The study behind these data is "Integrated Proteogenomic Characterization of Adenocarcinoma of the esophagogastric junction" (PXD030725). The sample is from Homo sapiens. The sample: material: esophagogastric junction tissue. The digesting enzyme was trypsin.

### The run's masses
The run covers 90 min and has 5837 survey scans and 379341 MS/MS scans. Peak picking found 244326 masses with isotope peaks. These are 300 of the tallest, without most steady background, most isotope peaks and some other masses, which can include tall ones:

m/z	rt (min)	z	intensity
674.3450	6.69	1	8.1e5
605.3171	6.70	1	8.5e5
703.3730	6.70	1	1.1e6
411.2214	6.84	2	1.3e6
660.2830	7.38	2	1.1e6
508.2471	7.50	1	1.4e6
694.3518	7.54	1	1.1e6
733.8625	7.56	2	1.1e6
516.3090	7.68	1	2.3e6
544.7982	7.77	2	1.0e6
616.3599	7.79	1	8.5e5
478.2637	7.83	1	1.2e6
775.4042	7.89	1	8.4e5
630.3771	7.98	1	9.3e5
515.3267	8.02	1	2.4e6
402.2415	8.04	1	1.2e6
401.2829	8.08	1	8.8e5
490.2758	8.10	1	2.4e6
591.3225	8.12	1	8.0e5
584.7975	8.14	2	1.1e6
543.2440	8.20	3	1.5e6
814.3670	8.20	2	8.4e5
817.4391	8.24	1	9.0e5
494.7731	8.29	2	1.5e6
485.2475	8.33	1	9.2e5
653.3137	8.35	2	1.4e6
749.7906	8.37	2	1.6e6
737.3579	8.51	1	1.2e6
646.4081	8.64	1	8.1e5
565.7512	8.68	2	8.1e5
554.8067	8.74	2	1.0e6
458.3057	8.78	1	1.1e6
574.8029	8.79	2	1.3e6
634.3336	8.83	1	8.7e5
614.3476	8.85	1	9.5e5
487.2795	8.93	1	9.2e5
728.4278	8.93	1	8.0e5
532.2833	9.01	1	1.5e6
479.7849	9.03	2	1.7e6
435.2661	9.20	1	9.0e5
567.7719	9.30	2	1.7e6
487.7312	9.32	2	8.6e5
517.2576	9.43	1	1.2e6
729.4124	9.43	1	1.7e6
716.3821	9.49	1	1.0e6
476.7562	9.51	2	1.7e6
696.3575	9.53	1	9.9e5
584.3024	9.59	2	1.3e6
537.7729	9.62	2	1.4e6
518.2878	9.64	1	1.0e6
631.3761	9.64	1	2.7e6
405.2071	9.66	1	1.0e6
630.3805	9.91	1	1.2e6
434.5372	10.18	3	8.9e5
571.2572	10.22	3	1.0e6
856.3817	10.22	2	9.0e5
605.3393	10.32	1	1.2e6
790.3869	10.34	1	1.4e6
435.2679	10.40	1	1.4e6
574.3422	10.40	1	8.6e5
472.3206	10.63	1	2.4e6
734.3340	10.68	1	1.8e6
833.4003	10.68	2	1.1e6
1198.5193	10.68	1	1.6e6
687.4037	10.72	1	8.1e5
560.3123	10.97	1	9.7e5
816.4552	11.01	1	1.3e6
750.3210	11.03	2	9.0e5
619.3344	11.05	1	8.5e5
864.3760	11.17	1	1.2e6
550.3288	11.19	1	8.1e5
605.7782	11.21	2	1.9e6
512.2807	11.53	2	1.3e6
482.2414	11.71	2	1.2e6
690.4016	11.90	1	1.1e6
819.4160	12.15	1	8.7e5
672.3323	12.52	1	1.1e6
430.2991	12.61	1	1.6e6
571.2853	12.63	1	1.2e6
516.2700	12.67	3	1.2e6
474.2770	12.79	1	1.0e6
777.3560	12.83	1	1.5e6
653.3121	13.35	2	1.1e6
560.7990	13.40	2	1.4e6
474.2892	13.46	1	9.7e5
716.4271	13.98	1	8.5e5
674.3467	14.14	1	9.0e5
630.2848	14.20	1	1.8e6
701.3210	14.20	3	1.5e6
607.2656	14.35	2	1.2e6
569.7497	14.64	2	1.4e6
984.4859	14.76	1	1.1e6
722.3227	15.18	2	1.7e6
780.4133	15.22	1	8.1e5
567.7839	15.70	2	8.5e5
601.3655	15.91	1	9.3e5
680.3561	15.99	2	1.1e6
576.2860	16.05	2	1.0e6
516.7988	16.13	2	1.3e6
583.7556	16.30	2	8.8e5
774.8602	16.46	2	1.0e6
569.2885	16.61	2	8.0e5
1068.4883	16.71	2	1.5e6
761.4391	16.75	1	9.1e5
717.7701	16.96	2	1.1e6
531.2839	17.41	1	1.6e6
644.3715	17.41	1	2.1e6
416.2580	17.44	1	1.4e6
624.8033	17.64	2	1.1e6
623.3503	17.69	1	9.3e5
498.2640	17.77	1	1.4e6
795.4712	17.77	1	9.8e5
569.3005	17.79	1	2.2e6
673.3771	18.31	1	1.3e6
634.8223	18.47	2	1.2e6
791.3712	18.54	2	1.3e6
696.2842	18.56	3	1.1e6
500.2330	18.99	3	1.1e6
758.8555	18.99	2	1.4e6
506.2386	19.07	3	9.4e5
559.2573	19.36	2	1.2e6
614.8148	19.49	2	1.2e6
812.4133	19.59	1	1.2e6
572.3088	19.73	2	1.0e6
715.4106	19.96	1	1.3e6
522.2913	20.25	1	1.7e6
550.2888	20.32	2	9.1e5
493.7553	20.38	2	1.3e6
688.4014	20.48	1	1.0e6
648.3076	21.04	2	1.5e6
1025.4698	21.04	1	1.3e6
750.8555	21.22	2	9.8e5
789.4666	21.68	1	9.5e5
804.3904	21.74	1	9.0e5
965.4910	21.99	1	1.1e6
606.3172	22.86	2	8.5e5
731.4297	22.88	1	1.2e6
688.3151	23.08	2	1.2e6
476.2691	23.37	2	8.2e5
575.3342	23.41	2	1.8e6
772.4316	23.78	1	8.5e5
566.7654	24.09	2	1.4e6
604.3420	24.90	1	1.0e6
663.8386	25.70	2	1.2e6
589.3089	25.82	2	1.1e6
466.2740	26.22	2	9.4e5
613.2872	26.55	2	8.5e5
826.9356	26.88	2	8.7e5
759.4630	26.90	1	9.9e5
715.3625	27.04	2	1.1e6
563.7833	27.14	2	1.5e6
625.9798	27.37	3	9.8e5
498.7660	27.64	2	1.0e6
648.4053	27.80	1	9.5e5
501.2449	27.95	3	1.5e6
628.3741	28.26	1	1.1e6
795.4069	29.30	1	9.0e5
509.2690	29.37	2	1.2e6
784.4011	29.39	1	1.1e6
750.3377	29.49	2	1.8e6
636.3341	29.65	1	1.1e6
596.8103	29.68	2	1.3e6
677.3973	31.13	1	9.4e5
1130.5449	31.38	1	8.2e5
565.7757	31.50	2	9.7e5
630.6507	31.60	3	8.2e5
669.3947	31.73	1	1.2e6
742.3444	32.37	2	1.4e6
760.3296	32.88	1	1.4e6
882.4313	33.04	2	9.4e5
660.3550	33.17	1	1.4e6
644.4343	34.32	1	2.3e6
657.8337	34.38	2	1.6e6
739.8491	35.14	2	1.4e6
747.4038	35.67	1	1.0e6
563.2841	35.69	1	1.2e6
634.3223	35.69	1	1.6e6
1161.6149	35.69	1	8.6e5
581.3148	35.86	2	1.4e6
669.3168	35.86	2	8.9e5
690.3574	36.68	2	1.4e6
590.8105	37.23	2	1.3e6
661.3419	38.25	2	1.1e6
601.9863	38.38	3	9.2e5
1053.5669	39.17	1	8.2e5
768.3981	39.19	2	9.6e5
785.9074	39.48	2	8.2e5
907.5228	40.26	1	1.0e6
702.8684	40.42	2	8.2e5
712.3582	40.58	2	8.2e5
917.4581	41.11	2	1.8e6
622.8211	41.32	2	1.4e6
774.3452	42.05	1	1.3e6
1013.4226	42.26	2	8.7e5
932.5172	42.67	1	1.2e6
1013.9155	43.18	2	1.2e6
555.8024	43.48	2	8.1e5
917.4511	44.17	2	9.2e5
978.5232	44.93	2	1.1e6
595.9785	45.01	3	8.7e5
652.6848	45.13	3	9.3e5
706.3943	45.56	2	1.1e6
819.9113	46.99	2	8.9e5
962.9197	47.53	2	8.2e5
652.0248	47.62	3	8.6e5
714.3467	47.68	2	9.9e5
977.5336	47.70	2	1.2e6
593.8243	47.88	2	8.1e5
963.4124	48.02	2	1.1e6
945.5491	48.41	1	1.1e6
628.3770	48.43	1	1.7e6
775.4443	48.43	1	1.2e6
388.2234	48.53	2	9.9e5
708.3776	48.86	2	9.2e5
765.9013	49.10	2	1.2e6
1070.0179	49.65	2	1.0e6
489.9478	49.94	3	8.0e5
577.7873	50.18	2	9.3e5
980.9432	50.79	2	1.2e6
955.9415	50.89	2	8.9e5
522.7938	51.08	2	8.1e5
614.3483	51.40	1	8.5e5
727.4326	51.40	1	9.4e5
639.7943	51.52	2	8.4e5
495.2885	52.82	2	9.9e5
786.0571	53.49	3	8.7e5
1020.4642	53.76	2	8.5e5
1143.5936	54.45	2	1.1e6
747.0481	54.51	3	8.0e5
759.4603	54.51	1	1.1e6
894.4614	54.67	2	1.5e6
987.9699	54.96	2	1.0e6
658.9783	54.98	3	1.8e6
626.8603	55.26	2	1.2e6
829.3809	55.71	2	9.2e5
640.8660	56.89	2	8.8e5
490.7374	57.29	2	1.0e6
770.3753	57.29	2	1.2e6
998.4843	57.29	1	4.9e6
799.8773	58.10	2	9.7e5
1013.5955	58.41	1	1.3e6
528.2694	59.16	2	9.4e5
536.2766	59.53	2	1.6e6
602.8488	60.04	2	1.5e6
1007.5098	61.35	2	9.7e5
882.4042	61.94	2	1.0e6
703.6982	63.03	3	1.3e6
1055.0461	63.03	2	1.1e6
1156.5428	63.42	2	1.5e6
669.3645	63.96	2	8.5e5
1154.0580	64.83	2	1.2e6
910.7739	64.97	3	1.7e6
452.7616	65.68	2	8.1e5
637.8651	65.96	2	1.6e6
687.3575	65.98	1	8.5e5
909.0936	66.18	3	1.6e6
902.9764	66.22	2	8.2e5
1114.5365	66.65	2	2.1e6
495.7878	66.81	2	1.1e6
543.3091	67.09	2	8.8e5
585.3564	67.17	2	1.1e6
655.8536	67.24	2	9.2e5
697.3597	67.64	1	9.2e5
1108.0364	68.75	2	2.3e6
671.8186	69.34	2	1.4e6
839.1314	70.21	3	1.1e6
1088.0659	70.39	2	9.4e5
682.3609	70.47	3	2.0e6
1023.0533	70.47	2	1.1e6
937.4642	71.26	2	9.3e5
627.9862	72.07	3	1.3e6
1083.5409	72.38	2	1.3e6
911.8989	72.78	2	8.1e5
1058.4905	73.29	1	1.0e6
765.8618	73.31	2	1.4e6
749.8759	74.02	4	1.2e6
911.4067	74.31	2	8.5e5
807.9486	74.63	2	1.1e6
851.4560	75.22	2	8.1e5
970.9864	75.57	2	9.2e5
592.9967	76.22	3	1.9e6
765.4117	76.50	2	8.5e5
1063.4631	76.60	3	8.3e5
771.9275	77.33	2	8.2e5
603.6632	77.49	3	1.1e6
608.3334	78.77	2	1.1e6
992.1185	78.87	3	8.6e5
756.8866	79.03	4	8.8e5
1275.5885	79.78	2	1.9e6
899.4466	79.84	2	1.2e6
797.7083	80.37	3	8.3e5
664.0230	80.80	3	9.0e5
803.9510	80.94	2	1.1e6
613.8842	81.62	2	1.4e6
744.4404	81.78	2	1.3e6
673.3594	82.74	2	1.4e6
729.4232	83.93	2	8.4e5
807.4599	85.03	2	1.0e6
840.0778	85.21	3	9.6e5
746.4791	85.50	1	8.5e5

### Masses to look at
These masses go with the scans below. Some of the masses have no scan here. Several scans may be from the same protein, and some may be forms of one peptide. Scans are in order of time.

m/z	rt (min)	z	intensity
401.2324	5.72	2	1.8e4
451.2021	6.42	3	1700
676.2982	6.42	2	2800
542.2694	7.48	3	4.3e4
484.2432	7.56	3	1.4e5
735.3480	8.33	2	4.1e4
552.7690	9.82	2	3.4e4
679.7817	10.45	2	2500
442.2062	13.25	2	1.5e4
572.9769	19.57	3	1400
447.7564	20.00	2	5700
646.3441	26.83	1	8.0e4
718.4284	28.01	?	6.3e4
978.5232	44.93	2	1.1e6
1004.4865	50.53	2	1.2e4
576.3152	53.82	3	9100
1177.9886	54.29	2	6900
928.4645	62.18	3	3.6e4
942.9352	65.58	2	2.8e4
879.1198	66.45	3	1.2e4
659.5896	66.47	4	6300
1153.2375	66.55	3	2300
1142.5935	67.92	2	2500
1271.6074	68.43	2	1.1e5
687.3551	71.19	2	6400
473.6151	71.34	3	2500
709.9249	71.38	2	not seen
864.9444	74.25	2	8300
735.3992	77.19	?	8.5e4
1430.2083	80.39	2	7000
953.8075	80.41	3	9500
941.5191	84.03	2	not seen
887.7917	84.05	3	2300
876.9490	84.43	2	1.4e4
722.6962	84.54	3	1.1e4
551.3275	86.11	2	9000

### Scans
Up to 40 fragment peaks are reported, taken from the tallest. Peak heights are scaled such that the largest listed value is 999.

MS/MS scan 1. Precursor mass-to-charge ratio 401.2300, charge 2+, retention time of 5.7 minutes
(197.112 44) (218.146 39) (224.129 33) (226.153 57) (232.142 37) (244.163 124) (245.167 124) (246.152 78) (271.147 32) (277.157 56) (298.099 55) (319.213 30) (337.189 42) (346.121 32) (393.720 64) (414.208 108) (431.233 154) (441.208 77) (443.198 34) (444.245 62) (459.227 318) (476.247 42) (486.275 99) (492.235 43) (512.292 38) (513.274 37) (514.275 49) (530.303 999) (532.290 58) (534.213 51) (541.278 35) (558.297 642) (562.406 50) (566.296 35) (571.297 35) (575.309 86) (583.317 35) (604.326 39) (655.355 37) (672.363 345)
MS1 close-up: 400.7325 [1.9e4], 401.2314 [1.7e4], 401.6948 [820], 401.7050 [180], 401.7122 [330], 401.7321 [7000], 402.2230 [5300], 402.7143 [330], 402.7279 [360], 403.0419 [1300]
Leading candidate: RGGSTVPK (90%)
From: Zinc transporter SLC39A7 (SLC39A7, Q92504)
Peaks accounted for: 226.153 y2-18, 244.163 y2, 271.147 b3, 431.233 a5, 441.208 b5-18, 459.227 b5, 514.275 y5-17, 530.303 a6, 541.278 b6-17, 558.297 b6, 571.297 y6-17, 655.355 b7

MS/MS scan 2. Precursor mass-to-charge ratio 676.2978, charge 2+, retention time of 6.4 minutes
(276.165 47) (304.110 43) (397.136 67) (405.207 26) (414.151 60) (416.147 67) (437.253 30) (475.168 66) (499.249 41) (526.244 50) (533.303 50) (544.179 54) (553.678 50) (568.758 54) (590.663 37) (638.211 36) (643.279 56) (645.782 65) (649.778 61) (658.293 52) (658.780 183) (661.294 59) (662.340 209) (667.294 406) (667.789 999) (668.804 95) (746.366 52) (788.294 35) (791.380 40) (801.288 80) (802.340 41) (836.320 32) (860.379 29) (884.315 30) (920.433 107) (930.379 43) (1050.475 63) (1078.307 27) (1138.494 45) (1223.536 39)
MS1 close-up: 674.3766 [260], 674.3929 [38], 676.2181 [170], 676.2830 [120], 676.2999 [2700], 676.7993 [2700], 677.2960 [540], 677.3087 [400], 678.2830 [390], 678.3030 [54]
Leading candidate: QSSEEEEKETR (99%)
From: Zinc transporter SLC39A7 (SLC39A7, Q92504)
Peaks accounted for: 276.165 y2, 304.110 int(SSE), 405.207 y3, 475.168 int(SEEE), 533.303 y4, 544.179 b5-17, 568.758 y9^2+, 662.340 y5, 667.294 precursor-18^2+, 667.789 precursor-17^2+, 791.380 y6, 801.288 b7-18, 920.433 y7, 930.379 b8-17, 1223.536 y10

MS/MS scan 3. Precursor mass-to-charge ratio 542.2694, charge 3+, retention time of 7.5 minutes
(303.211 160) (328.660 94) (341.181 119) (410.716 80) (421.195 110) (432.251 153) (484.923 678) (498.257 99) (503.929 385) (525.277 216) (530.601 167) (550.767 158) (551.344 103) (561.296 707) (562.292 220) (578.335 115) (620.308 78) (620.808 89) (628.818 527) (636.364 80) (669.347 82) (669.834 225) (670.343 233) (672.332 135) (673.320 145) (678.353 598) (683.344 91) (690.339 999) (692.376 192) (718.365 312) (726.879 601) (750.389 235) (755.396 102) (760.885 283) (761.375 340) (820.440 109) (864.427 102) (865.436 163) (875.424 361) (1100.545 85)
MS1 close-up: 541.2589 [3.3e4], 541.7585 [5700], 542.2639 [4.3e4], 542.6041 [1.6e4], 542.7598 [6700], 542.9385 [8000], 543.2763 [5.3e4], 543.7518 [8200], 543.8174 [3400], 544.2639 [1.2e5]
Leading candidate: DGPVRPQNAEEEKR (99%)
From: Zinc transporter SLC39A7 (SLC39A7, Q92504)
Peaks accounted for: 303.211 y2, 432.251 y3, 484.923 y12^3+, 503.929 y13^3+, 525.277 b5, 550.767 y9^2+, 561.296 y4, 578.335 int(PVRPQ), 620.308 y10-17^2+, 620.808 y10-17^2+ isotope, 628.818 y10^2+, 669.347 y11-18^2+, 669.834 y11-17^2+, 672.332 y5-18, 673.320 y5-17, 678.353 y11^2+, 690.339 y5, 718.365 y12-17^2+, 726.879 y12^2+, 750.389 b7, 755.396 y13^2+, 761.375 y6, 864.427 b8, 875.424 y7, 1100.545 y9

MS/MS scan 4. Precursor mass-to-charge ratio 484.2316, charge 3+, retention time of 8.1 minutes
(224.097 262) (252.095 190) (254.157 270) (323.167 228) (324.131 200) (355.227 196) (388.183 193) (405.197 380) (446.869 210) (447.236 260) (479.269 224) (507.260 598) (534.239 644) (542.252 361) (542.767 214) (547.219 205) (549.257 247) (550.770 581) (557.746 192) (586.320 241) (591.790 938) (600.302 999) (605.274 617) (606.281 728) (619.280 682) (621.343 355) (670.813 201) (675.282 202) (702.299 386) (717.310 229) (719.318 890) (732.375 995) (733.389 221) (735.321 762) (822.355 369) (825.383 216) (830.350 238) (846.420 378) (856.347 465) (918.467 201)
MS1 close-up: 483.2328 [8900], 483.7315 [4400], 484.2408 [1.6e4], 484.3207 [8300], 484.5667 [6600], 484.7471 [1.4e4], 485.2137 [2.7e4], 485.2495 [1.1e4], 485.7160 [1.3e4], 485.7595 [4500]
Leading candidate: D[Dehydrated]GPVRPQNAEEEK (85%)
From: Zinc transporter SLC39A7 (SLC39A7, Q92504)
Peaks accounted for: 252.095 b3, 405.197 y3, 479.269 a5, 507.260 b5, 534.239 y4, 542.252 y9-17^2+, 550.770 y9^2+, 591.790 y10-17^2+, 600.302 y10^2+, 605.274 y5, 719.318 y6, 732.375 b7, 830.350 y7-17, 846.420 b8

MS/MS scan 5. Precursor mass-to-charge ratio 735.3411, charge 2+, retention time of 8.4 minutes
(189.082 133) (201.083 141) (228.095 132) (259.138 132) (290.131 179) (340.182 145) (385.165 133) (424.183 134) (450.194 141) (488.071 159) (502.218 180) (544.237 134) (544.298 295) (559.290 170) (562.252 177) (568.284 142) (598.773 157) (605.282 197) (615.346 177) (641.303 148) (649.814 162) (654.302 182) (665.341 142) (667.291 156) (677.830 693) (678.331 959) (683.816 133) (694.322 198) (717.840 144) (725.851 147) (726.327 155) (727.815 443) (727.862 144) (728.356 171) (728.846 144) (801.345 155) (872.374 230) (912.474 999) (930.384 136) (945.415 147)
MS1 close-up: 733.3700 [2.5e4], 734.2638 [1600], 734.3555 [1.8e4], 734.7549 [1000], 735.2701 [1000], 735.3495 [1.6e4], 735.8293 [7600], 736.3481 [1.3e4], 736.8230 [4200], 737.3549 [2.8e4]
Leading candidate: DGPVRPQN[Deamidated]AEEEK (30%) / DGPVRPQ[Deamidated]NAEEEK (5%)
The site of the modification is ambiguous.
From: Zinc transporter SLC39A7 (SLC39A7, Q92504), if the peptide is right
Peaks accounted for, assuming the first: 605.282 y5, 677.830 y12^2+, 678.331 y12^2+ isotope, 945.415 y8

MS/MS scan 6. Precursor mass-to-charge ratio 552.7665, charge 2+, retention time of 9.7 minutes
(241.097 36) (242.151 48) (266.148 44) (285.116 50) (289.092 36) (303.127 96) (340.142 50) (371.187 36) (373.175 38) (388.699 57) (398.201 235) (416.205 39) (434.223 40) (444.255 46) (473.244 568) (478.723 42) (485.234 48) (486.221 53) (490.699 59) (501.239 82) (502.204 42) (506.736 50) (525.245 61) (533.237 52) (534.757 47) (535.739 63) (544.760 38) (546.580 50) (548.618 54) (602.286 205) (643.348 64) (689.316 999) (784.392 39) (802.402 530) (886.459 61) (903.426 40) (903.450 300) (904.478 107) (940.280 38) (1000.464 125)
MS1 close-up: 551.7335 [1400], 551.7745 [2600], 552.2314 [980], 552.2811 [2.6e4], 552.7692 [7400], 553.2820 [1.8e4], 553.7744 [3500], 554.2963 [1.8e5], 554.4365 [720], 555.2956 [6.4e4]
Leading candidate: no peptide assigned

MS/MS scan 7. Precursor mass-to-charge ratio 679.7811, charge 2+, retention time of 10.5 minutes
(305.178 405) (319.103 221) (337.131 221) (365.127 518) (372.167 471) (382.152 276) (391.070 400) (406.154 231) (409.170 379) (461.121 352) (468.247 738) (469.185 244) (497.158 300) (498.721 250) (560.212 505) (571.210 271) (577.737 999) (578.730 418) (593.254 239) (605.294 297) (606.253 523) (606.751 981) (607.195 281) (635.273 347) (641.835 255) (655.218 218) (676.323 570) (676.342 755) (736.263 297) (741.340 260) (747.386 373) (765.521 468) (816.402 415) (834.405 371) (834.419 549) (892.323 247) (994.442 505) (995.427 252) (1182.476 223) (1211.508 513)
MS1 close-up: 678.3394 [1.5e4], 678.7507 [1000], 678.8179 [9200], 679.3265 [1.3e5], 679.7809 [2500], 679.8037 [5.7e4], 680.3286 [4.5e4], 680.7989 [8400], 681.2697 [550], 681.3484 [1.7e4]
Leading candidate: FGC[Carbamidomethyl]C[Carbamidomethyl]SAAHYSAK (99%)
From: Diacylglycerol lipase-beta (DAGLB, Q8NCG7)
Peaks accounted for: 305.178 y3, 337.131 a3, 365.127 b3, 372.167 int(AHY), 468.247 y4, 571.210 b10^2+, 577.737 y10^2+, 605.294 y5, 606.253 y11^2+, 676.342 y6, 736.263 b7-18, 747.386 y7, 816.402 y8-18, 834.405 y8, 994.442 y9, 1211.508 y11

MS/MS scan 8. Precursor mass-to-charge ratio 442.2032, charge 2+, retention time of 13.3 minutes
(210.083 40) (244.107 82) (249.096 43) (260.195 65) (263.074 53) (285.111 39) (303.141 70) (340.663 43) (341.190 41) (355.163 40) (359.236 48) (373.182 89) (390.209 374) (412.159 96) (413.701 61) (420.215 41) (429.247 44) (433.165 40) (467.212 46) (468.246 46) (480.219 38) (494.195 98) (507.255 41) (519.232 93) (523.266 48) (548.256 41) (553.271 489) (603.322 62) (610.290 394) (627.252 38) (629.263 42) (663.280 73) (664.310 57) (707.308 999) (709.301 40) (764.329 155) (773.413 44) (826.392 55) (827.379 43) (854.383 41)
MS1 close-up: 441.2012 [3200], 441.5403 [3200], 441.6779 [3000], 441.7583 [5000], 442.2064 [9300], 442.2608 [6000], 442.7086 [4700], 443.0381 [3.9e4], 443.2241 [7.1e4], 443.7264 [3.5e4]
Leading candidate: GFS[Dehydrated]GYNTR (85%)
From: Isoamyl acetate-hydrolyzing esterase 1 homolog (IAH1, Q2TAA2)
Peaks accounted for: 373.182 y3-17, 390.209 y3, 413.701 y7^2+, 494.195 b5, 553.271 y4, 610.290 y5, 709.301 b7, 826.392 y7

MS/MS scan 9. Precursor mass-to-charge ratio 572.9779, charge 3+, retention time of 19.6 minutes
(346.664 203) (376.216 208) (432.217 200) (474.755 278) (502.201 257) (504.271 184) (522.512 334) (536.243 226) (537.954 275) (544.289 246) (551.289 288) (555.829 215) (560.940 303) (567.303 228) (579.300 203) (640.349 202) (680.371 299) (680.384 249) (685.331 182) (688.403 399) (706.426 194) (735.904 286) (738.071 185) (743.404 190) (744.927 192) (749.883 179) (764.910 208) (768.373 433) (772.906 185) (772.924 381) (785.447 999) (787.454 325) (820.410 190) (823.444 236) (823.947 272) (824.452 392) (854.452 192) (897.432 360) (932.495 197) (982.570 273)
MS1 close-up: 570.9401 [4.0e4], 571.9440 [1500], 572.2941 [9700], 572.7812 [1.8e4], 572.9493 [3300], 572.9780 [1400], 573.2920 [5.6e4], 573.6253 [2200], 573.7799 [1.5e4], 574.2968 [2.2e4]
Leading candidate: ATGQSYKPVPAIQTQK (90%)
From: Calcium-dependent secretion activator 2 (CADPS2, Q86UW7)
Peaks accounted for: 376.216 y3, 504.271 y4, 567.303 precursor-17^3+, 680.384 y12^2+, 688.403 y6, 735.904 y13-17^2+, 772.924 y14^2+, 785.447 y7, 823.444 y15^2+, 823.947 y15^2+ isotope, 824.452 y15^2+ 2nd isotope, 932.495 b9

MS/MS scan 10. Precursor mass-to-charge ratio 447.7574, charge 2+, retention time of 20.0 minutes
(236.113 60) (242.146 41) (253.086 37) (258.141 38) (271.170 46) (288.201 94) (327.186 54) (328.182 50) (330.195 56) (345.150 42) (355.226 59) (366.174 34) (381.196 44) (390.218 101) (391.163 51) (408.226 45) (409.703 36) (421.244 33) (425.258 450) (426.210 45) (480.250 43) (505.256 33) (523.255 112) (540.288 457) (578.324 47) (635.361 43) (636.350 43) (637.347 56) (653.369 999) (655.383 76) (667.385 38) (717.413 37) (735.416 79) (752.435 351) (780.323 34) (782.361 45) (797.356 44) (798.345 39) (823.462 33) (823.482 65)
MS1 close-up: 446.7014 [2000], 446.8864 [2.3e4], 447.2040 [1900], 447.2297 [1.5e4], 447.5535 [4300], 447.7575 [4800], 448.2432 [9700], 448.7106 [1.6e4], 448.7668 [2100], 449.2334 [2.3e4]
Leading candidate: AAVLDHLR (99%)
From: Integrator complex subunit 5 (INTS5, Q6P9B9)
Peaks accounted for: 242.146 b3, 271.170 y2-17, 288.201 y2, 327.186 y5^2+, 328.182 int(VLD), 355.226 b4, 366.174 int(LDH), 408.226 y3-17, 425.258 y3, 523.255 y4-17, 540.288 y4, 635.361 y5-18, 636.350 y5-17, 653.369 y5, 735.416 y6-17, 752.435 y6, 823.482 y7

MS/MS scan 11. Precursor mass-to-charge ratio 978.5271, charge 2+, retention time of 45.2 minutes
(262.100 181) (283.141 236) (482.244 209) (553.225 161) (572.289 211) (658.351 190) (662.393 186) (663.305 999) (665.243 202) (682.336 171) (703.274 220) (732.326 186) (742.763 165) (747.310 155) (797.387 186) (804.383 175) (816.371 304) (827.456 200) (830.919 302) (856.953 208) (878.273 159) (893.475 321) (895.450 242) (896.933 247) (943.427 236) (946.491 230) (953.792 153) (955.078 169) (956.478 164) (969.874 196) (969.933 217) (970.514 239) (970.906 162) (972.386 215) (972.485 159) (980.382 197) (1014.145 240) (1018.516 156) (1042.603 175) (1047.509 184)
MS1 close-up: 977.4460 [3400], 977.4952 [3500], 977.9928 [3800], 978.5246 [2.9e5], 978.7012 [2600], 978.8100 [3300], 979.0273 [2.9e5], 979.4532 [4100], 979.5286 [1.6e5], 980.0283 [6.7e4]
Leading candidate: unidentified

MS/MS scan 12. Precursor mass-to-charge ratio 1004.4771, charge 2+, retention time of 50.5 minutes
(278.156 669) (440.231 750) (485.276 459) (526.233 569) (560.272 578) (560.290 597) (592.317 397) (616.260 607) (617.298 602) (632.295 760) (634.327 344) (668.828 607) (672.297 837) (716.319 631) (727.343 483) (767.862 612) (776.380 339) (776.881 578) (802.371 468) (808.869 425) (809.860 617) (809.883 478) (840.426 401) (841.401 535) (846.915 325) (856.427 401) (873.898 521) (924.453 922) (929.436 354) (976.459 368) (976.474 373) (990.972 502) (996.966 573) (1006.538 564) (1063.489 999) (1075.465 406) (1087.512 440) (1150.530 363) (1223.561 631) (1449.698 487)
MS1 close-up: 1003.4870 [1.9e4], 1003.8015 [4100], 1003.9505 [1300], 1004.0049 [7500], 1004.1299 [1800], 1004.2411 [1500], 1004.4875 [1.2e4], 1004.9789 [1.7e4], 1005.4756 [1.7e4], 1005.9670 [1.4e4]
Leading candidate: SIDLMGQLSSTYSGQHQR (90%)
From: Integrator complex subunit 5 (INTS5, Q6P9B9)
Peaks accounted for: 440.231 y3, 560.272 b5, 617.298 b6, 727.343 b7-18, 840.426 b8-18, 841.401 b8-17, 846.915 y15^2+, 976.459 y8, 1063.489 y9, 1150.530 y10

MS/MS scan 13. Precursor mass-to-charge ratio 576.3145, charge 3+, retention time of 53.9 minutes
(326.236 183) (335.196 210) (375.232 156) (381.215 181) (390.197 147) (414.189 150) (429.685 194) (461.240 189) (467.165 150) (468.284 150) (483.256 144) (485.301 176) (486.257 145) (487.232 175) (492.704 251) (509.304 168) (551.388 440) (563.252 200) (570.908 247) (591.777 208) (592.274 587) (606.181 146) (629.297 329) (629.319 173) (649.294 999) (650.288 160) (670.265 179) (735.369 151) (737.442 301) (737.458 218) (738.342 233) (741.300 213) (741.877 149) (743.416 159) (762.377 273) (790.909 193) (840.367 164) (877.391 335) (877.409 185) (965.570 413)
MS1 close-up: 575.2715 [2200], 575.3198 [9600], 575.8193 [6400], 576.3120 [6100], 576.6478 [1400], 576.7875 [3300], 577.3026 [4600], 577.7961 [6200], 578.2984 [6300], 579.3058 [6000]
Leading candidate: KPLVLEGIDLGPC[Carbamidomethyl]TSK (99%)
From: tRNA wybutosine-synthesizing protein 5 (TYW5, A2RUC4)
Peaks accounted for: 335.196 y3, 487.232 y9-17^2+, 551.388 b5, 592.274 y5, 649.294 y6, 737.458 b7, 762.377 y7, 790.909 b15^2+, 877.409 y8, 965.570 b9

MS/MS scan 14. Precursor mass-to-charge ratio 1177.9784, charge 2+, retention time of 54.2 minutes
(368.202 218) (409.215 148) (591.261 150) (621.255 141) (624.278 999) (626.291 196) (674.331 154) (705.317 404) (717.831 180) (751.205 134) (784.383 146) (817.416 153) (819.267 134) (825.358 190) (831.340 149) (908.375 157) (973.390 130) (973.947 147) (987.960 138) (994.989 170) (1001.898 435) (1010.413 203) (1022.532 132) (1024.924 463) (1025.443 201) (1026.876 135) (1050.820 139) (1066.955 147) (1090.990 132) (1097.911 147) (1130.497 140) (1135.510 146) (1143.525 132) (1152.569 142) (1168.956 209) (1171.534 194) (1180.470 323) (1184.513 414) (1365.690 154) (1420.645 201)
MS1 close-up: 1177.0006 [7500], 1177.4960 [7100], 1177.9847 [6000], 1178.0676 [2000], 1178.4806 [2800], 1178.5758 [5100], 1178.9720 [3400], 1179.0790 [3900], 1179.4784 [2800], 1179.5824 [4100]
Leading candidate: unassigned

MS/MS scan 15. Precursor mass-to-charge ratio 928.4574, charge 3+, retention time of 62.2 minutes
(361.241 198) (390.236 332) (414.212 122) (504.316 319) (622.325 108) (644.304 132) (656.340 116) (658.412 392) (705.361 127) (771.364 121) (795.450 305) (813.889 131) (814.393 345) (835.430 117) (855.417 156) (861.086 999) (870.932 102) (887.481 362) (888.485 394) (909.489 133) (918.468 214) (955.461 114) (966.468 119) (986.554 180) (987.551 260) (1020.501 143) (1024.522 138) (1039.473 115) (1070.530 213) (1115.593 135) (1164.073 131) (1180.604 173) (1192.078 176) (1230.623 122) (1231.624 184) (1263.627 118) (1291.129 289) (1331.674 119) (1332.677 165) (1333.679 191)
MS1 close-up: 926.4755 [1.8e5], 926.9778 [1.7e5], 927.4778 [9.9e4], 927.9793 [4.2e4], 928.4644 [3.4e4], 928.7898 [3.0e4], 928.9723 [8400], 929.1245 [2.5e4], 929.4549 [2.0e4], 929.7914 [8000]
Leading candidate: TTPTGWTLDQC[Carbamidomethyl]IQTGVDNPGHPFIK (90%)
From: Creatine kinase U-type, mitochondrial (CKMT1A, P12532)
Peaks accounted for: 390.236 y3-17, 504.316 y4, 644.304 b6, 656.340 int(PTGWTL), 705.361 y13^2+, 795.450 y7, 861.086 y23^3+, 909.489 y8, 955.461 b9-18, 1024.522 y9, 1070.530 y19^2+, 1180.604 y11, 1192.078 y21^2+, 1291.129 y23^2+

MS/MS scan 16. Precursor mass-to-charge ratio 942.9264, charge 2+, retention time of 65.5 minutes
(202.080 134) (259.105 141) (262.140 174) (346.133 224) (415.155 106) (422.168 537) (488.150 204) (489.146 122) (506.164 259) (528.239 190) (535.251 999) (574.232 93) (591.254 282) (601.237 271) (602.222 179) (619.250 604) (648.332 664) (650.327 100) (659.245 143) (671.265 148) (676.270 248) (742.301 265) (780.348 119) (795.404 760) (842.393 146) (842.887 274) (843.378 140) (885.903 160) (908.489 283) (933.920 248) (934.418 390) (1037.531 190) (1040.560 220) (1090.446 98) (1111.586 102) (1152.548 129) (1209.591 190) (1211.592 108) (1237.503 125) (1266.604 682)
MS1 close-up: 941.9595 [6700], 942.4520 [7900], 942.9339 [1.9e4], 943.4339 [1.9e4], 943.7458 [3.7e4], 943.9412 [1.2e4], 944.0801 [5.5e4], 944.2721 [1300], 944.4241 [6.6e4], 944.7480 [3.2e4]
Leading candidate: NSGSC[Carbamidomethyl]LGGDEIFLLC[Carbamidomethyl]DK (99%)
From: Transcription factor p65 (RELA, Q04206)
Peaks accounted for: 202.080 b2, 259.105 b3, 262.140 y2, 346.133 b4, 422.168 y3, 488.150 b5-18, 489.146 b5-17, 506.164 b5, 535.251 y4, 591.254 a6, 601.237 b6-18, 602.222 b6-17, 619.250 b6, 648.332 y5, 659.245 b7-17, 676.270 b7, 795.404 y6, 842.393 y15^2+, 842.887 y15^2+ isotope, 885.903 y16^2+, 908.489 y7, 933.920 precursor-18^2+, 934.418 precursor-17^2+, 1037.531 y8, 1090.446 b11, 1152.548 y9, 1209.591 y10, 1237.503 b12, 1266.604 y11

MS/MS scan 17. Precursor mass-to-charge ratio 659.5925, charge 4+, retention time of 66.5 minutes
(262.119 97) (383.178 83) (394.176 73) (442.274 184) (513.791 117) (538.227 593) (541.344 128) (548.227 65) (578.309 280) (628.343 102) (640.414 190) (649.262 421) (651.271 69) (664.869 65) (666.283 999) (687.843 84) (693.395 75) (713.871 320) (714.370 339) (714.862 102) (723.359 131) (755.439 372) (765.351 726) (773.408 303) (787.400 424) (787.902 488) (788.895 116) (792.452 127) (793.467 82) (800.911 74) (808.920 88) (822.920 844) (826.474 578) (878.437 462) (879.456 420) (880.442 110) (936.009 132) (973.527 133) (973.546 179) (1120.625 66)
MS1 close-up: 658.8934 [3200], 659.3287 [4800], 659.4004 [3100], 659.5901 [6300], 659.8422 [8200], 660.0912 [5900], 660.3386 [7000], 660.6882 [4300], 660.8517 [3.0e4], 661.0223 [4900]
Leading candidate: TVLLHEVPHEVGDFAILVQSGC[Carbamidomethyl]SK (99%)
From: Zinc transporter SLC39A7 (SLC39A7, Q92504)
Peaks accounted for: 383.178 y7^2+, 394.176 y3, 513.791 b9^2+, 538.227 y5, 578.309 b10^2+, 649.262 y6-17, 666.283 y6, 693.395 b6, 713.871 b13^2+, 714.370 b13^2+ isotope, 765.351 y7, 787.400 b14^2+, 787.902 b14^2+ isotope, 792.452 b7, 822.920 b15^2+, 878.437 y8, 879.456 b16^2+, 936.009 b17^2+, 973.527 y9-18

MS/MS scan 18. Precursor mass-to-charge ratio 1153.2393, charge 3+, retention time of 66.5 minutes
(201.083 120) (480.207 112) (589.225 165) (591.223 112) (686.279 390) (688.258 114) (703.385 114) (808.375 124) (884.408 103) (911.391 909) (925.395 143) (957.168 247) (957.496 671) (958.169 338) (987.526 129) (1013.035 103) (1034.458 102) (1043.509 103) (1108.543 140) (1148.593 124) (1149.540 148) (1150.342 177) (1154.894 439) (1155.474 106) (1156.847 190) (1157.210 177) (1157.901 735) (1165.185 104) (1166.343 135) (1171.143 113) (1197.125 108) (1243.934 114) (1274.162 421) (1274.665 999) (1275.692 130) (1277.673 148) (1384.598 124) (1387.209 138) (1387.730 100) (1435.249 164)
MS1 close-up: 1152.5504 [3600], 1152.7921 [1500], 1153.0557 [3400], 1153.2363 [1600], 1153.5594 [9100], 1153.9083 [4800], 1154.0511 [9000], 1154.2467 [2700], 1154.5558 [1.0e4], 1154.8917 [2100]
Leading candidate: [Acetyl]-SALC[Carbamidomethyl]DPPGAPGPPGPAPATHGPAPLSAQELSQEIK (60%)
From: Integrator complex subunit 5 (INTS5, Q6P9B9), if the peptide is right
Peaks accounted for: 201.083 b2, 589.225 b5, 686.279 b6, 911.391 b9, 957.496 y8-17, 987.526 y19^2+, 1148.593 y23^2+, 1197.125 y24^2+, 1274.162 y26^2+, 1274.665 y26^2+ isotope, 1435.249 y30^2+

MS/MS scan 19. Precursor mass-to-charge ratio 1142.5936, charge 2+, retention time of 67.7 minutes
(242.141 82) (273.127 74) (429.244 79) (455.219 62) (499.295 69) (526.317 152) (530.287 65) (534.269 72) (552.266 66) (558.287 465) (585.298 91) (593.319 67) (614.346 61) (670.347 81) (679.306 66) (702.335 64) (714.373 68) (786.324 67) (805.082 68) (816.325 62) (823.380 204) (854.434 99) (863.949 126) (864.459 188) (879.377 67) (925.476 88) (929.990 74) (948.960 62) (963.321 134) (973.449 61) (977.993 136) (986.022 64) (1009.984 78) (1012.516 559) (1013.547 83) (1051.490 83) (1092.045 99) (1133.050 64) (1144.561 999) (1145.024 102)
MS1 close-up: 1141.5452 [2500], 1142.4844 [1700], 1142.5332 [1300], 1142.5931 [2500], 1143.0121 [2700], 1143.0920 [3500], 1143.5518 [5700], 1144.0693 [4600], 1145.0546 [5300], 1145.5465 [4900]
Leading candidate: IFPAEPAQASGPYVEIIEQPK (65%)
From: Transcription factor p65 (RELA, Q04206), if the peptide is right
Peaks accounted for: 429.244 b4, 455.219 int(PAQAS), 558.287 b5, 614.346 y5, 854.434 b8, 863.949 y16^2+, 925.476 b9

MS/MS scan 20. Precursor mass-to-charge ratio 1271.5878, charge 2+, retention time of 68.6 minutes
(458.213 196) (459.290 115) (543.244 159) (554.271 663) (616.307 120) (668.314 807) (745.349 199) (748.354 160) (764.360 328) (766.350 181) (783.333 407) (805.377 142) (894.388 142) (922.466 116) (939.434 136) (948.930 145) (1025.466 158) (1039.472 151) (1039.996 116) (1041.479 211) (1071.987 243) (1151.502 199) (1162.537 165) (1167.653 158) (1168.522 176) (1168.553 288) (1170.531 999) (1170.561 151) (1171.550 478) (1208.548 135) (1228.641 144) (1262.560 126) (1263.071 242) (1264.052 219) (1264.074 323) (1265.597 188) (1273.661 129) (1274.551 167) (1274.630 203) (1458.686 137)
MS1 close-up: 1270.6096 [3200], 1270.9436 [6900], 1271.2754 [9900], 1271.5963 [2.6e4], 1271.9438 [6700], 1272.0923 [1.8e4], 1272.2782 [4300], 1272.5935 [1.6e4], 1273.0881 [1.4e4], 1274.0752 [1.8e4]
Against scan 15, the neutral mass is about 241.19 Da lighter. Moved by the same mass, divided by the ion's charge: scan 15's y7 to 554.271 (y5 here), y8 to 668.314 (y6 here), y9 to 783.333 (y7 here), y11 to 939.434 (y9 here), y23^2+ to 1170.531 (y21^2+ here).
Leading candidate: TTPTGWTLDQC[Carbamidomethyl]IQTGVDNPGHPF (90%)
From: Creatine kinase U-type, mitochondrial (CKMT1A, P12532)
Peaks accounted for: 554.271 y5, 668.314 y6, 745.349 b7, 783.333 y7, 939.434 y9, 1151.502 y11-17, 1168.553 y11, 1170.531 y21^2+, 1262.560 precursor-18^2+, 1263.071 precursor-17^2+

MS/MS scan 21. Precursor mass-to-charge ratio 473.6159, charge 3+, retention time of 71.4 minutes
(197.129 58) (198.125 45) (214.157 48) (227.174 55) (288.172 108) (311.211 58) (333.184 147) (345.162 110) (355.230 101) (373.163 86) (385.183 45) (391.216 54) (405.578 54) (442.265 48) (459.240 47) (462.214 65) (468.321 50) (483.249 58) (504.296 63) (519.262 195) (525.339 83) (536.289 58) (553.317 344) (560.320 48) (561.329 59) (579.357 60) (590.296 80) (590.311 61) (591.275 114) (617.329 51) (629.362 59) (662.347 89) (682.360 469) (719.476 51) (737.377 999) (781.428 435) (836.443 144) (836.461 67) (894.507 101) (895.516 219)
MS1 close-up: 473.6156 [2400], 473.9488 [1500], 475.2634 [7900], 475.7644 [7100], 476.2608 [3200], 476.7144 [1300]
Leading candidate: AVLQLLVEGALHR (90%)
From: Integrator complex subunit 5 (INTS5, Q6P9B9)
Peaks accounted for: 355.230 int(LQL), 391.216 y7^2+, 504.296 y9^2+, 525.339 b5, 536.289 y5-17, 553.317 y5, 682.360 y6, 719.476 b7-18, 781.428 y7, 894.507 y8

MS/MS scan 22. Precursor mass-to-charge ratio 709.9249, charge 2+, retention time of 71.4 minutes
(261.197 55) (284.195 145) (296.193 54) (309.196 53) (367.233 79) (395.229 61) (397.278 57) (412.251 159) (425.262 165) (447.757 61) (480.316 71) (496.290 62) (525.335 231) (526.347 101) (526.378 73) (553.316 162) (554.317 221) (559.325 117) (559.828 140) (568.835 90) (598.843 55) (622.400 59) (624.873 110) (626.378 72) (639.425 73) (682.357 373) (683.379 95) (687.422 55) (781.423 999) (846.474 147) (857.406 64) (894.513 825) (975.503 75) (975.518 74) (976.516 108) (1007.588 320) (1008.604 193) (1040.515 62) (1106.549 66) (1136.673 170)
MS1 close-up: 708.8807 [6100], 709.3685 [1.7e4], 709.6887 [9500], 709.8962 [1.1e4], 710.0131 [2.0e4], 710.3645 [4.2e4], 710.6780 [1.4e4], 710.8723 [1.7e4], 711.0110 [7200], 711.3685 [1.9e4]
Same neutral mass as scan 21, in a different charge state and at about the same time. Shared peaks include scan 21's b5, y5, y6, y7 and y8.
Leading candidate: AVLQLLVEGALHR (99%)
From: Integrator complex subunit 5 (INTS5, Q6P9B9)
Peaks accounted for: 284.195 b3, 395.229 b4-17, 412.251 b4, 425.262 y3, 447.757 y8^2+, 496.290 y4, 525.335 b5, 553.316 y5, 559.325 y10-18^2+, 559.828 y10-18^2+ isotope, 624.873 y11^2+, 682.357 y6, 781.423 y7, 894.513 y8, 1007.588 y9

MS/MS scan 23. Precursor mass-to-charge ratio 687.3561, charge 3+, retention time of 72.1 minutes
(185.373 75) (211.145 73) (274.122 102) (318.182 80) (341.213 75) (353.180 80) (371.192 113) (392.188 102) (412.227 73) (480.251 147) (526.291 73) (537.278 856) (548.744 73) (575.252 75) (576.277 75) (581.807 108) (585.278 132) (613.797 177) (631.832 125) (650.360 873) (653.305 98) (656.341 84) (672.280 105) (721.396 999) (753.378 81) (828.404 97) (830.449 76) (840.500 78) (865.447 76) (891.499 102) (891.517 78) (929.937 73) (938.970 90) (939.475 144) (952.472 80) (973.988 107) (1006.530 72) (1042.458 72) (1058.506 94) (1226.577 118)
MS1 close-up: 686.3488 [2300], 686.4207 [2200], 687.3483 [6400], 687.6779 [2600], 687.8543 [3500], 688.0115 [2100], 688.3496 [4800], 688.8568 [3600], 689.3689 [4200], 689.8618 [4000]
Leading candidate: LAADLAHNFTDGLAIGASFR (99%)
From: Zinc transporter SLC39A7 (SLC39A7, Q92504)
Peaks accounted for: 353.180 b4-18, 371.192 b4, 392.188 y3-17, 480.251 y4, 537.278 y5, 576.277 b11-18^2+, 585.278 b11^2+, 613.797 b12^2+, 650.360 y6, 721.396 y7, 753.378 y14^2+, 891.499 y9, 973.988 y19^2+, 1006.530 y10, 1226.577 b12

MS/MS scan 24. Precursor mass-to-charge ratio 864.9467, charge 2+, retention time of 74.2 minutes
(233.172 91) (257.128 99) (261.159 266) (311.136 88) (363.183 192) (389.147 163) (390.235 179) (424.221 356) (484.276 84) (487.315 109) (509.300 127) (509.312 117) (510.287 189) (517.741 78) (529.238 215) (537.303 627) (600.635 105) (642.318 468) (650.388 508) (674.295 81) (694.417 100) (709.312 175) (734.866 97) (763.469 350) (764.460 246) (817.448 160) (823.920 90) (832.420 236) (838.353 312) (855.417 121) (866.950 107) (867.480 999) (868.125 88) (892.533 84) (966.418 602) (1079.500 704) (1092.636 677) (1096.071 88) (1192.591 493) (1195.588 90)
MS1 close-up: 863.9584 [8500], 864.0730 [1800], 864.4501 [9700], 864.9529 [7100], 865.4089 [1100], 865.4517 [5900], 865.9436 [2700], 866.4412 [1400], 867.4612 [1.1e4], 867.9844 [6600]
Leading candidate: IFYLLLQEC[Carbamidomethyl]SVTDK (99%)
From: Ubiquitin carboxyl-terminal hydrolase CYLD (CYLD, Q9NQC7)
Peaks accounted for: 261.159 b2, 311.136 int(FY), 363.183 y3, 390.235 int(YLL), 424.221 b3, 484.276 int(LLQE), 509.312 a4, 537.303 b4, 650.388 b5, 709.312 y6, 734.866 y12^2+, 763.469 b6, 838.353 y7, 966.418 y8, 1079.500 y9, 1192.591 y10

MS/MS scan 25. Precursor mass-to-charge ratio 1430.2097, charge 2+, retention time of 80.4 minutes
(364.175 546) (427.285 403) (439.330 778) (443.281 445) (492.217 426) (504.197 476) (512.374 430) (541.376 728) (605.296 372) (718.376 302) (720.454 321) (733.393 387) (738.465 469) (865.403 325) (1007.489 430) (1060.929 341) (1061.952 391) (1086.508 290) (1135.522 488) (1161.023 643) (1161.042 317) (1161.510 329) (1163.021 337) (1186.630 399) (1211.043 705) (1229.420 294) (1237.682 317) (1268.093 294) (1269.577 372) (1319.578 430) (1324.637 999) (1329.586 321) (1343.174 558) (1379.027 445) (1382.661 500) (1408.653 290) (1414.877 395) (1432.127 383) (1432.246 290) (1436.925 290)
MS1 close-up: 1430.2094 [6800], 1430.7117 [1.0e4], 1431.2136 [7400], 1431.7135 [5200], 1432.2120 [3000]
Leading candidate: VILITPTPLC[Carbamidomethyl]ETAWEEQC[Carbamidomethyl]IIQGC[Carbamidomethyl]K (90%)
From: Isoamyl acetate-hydrolyzing esterase 1 homolog (IAH1, Q2TAA2)
Peaks accounted for: 439.330 b4, 492.217 y4, 605.296 y5, 720.454 b7-18, 738.465 b7, 1135.522 y9, 1211.043 y20^2+, 1237.682 b11

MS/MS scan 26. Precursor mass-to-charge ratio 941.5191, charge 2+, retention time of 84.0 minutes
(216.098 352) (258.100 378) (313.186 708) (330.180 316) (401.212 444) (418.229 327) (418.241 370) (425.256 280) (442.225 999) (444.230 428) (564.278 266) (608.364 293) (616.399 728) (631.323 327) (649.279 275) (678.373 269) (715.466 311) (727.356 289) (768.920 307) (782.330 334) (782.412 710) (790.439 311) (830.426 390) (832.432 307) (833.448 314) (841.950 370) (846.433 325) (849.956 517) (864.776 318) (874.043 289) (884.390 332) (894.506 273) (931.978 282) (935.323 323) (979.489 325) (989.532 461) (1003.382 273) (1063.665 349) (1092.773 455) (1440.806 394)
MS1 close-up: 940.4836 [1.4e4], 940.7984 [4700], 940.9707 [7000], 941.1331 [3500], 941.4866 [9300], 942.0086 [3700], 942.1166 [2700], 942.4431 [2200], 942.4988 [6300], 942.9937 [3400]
Leading candidate: ALQEYSQSFIVSLVLGK (90%)
From: Diacylglycerol lipase-beta (DAGLB, Q8NCG7)
Peaks accounted for: 313.186 b3, 442.225 b4, 616.399 y6, 715.466 y7, 1440.806 y13

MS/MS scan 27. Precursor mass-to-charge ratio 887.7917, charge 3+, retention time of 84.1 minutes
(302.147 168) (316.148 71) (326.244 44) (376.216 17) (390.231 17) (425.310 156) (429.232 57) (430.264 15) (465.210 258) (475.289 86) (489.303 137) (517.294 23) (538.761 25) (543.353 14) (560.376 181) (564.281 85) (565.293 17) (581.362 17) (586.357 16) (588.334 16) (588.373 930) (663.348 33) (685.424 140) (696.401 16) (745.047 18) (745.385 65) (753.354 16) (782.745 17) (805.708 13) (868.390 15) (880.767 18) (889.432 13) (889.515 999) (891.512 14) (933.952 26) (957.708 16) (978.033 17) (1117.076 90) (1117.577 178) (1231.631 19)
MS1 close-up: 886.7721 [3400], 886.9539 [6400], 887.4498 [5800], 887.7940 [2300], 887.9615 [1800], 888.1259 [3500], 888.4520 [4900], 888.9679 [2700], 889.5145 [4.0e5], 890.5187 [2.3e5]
Leading candidate: SLDIPVAVTIFFGANDSALKDENPK (60%)
From: Isoamyl acetate-hydrolyzing esterase 1 homolog (IAH1, Q2TAA2), if the peptide is right
Peaks accounted for: 316.148 b3, 429.232 b4, 696.401 b7, 753.354 y14^2+, 782.745 y22^3+, 933.952 y17^2+, 1117.076 y21^2+, 1117.577 y21^2+ isotope

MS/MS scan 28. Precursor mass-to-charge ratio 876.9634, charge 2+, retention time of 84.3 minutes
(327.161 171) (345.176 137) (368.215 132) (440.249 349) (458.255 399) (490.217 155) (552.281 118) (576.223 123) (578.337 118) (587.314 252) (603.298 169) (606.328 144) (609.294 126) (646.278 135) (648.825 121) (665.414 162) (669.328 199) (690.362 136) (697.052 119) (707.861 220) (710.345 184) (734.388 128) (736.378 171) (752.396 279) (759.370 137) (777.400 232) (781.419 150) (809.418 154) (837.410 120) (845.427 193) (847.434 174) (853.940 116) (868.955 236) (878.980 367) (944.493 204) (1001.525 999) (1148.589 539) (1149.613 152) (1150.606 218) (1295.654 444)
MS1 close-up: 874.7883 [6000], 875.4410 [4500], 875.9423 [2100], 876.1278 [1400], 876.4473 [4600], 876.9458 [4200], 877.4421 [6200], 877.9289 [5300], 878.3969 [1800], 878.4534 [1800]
Leading candidate: TVSGIFFGVELLEEGR (99%)
From: Ubiquitin carboxyl-terminal hydrolase CYLD (CYLD, Q9NQC7)
Peaks accounted for: 327.161 b4-18, 345.176 b4, 440.249 b5-18, 458.255 b5, 490.217 y4, 587.314 b6-18, 603.298 y5, 734.388 b7-18, 752.396 b7, 781.419 a8, 809.418 b8, 845.427 y7, 944.493 y8, 1001.525 y9, 1148.589 y10, 1150.606 b11, 1295.654 y11

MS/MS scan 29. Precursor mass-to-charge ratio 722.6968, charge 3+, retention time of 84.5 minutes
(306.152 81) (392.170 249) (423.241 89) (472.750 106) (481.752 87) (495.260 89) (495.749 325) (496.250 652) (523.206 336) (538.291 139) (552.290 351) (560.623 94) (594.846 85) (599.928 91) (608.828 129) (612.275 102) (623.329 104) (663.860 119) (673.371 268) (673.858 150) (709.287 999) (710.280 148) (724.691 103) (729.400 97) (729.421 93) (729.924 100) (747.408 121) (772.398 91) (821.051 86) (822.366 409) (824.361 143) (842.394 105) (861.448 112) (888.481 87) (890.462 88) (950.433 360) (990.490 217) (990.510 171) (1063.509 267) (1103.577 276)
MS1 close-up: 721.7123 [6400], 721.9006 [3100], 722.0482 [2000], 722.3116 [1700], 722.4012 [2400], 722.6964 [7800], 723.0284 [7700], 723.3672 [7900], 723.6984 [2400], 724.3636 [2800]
Leading candidate: VPHATGALNELLQLWMGC[Carbamidomethyl]R (99%)
From: Integrator complex subunit 5 (INTS5, Q6P9B9)
Peaks accounted for: 306.152 int(PHA), 392.170 y3, 495.749 b10^2+, 523.206 y4, 552.290 b11^2+, 608.828 b12^2+, 663.860 b13-18^2+, 709.287 y5, 729.400 b14^2+, 747.408 b8, 822.366 y6, 861.448 b9, 950.433 y7, 990.490 b10, 1063.509 y8, 1103.577 b11

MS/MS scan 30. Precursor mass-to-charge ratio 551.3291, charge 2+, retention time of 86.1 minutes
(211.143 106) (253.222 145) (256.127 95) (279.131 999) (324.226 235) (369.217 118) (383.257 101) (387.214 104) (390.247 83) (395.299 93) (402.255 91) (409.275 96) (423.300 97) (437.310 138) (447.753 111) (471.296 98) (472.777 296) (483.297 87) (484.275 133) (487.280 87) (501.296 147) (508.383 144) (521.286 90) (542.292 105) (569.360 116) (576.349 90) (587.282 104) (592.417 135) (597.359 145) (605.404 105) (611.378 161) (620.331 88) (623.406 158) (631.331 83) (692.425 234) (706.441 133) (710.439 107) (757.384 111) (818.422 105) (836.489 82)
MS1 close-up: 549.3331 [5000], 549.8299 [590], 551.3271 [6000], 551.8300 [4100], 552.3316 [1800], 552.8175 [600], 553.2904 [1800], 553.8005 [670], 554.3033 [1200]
Leading candidate: VSSLPLLLPY (75%)
From: Isoamyl acetate-hydrolyzing esterase 1 homolog (IAH1, Q2TAA2), if the peptide is right
Peaks accounted for: 256.127 b3-18, 279.131 y2, 324.226 int(LPL), 369.217 b4-18, 437.310 int(LPLL), 484.275 b5, 597.359 b6, 692.425 b7-18, 710.439 b7

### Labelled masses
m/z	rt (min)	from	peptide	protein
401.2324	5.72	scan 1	RGGSTVPK	SLC39A7
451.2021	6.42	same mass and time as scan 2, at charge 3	QSSEEEEKETR	SLC39A7
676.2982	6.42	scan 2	QSSEEEEKETR	SLC39A7
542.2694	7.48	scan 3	DGPVRPQNAEEEKR	SLC39A7
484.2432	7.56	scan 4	D[Dehydrated]GPVRPQNAEEEK	SLC39A7
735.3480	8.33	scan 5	DGPVRPQN[Deamidated]AEEEK (only a guess)	SLC39A7, if the peptide is right
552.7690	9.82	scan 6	unknown	-
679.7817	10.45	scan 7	FGC[Carbamidomethyl]C[Carbamidomethyl]SAAHYSAK	DAGLB
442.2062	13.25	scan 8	GFS[Dehydrated]GYNTR	IAH1
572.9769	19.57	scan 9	ATGQSYKPVPAIQTQK	CADPS2
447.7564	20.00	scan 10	AAVLDHLR	INTS5
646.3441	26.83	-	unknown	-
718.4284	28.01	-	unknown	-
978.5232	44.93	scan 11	unknown	-
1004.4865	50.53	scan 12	SIDLMGQLSSTYSGQHQR	INTS5
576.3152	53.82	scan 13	KPLVLEGIDLGPC[Carbamidomethyl]TSK	TYW5
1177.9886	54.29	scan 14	unknown	-
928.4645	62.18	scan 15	TTPTGWTLDQC[Carbamidomethyl]IQTGVDNPGHPFIK	CKMT1A
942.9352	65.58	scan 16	NSGSC[Carbamidomethyl]LGGDEIFLLC[Carbamidomethyl]DK	RELA
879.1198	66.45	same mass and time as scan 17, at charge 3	TVLLHEVPHEVGDFAILVQSGC[Carbamidomethyl]SK	SLC39A7
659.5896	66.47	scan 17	TVLLHEVPHEVGDFAILVQSGC[Carbamidomethyl]SK	SLC39A7
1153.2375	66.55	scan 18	[Acetyl]-SALC[Carbamidomethyl]DPPGAPGPPGPAPATHGPAPLSAQELSQEIK (uncertain)	INTS5, if the peptide is right
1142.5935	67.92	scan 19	IFPAEPAQASGPYVEIIEQPK (uncertain)	RELA, if the peptide is right
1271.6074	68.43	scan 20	TTPTGWTLDQC[Carbamidomethyl]IQTGVDNPGHPF	CKMT1A
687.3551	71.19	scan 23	LAADLAHNFTDGLAIGASFR	SLC39A7
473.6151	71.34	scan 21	AVLQLLVEGALHR	INTS5
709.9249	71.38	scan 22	AVLQLLVEGALHR	INTS5
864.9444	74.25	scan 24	IFYLLLQEC[Carbamidomethyl]SVTDK	CYLD
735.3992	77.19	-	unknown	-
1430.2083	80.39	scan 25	VILITPTPLC[Carbamidomethyl]ETAWEEQC[Carbamidomethyl]IIQGC[Carbamidomethyl]K	IAH1
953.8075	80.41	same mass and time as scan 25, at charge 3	VILITPTPLC[Carbamidomethyl]ETAWEEQC[Carbamidomethyl]IIQGC[Carbamidomethyl]K	IAH1
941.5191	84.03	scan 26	ALQEYSQSFIVSLVLGK	DAGLB
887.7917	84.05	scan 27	SLDIPVAVTIFFGANDSALKDENPK (uncertain)	IAH1, if the peptide is right
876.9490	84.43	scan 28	TVSGIFFGVELLEEGR	CYLD
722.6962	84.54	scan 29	VPHATGALNELLQLWMGC[Carbamidomethyl]R	INTS5
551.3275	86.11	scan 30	VSSLPLLLPY (uncertain)	IAH1, if the peptide is right

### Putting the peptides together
- Scans 1, 2, 3, 4, 17 and 23: 6 peptides of Zinc transporter SLC39A7 (SLC39A7, Q92504). These scans cover residues 274-284, 290-311, 323-342 and 354-377 of its 469 residues. Scan 5 may belong here too.
- Scans 7 and 26: 2 peptides of Diacylglycerol lipase-beta (DAGLB, Q8NCG7). These scans cover residues 478-494 and 608-619 of its 672 residues.
- Scans 8 and 25: 2 peptides of Isoamyl acetate-hydrolyzing esterase 1 homolog (IAH1, Q2TAA2). These scans cover residues 53-60 and 128-151 of its 248 residues. Scans 27 and 30 may belong here too.
- Scans 10, 12, 21, 22 and 29: 4 peptides of Integrator complex subunit 5 (INTS5, Q6P9B9). These scans cover residues 71-78, 148-184 and 687-699 of its 1019 residues. Scan 18 may belong here too.
- Scans 15 and 20: 2 peptides of Creatine kinase U-type, mitochondrial (CKMT1A, P12532). These scans cover residues 79-103 of its 417 residues.
- Scans 24 and 28: 2 peptides of Ubiquitin carboxyl-terminal hydrolase CYLD (CYLD, Q9NQC7). These scans cover residues 20-33 and 157-172 of its 956 residues.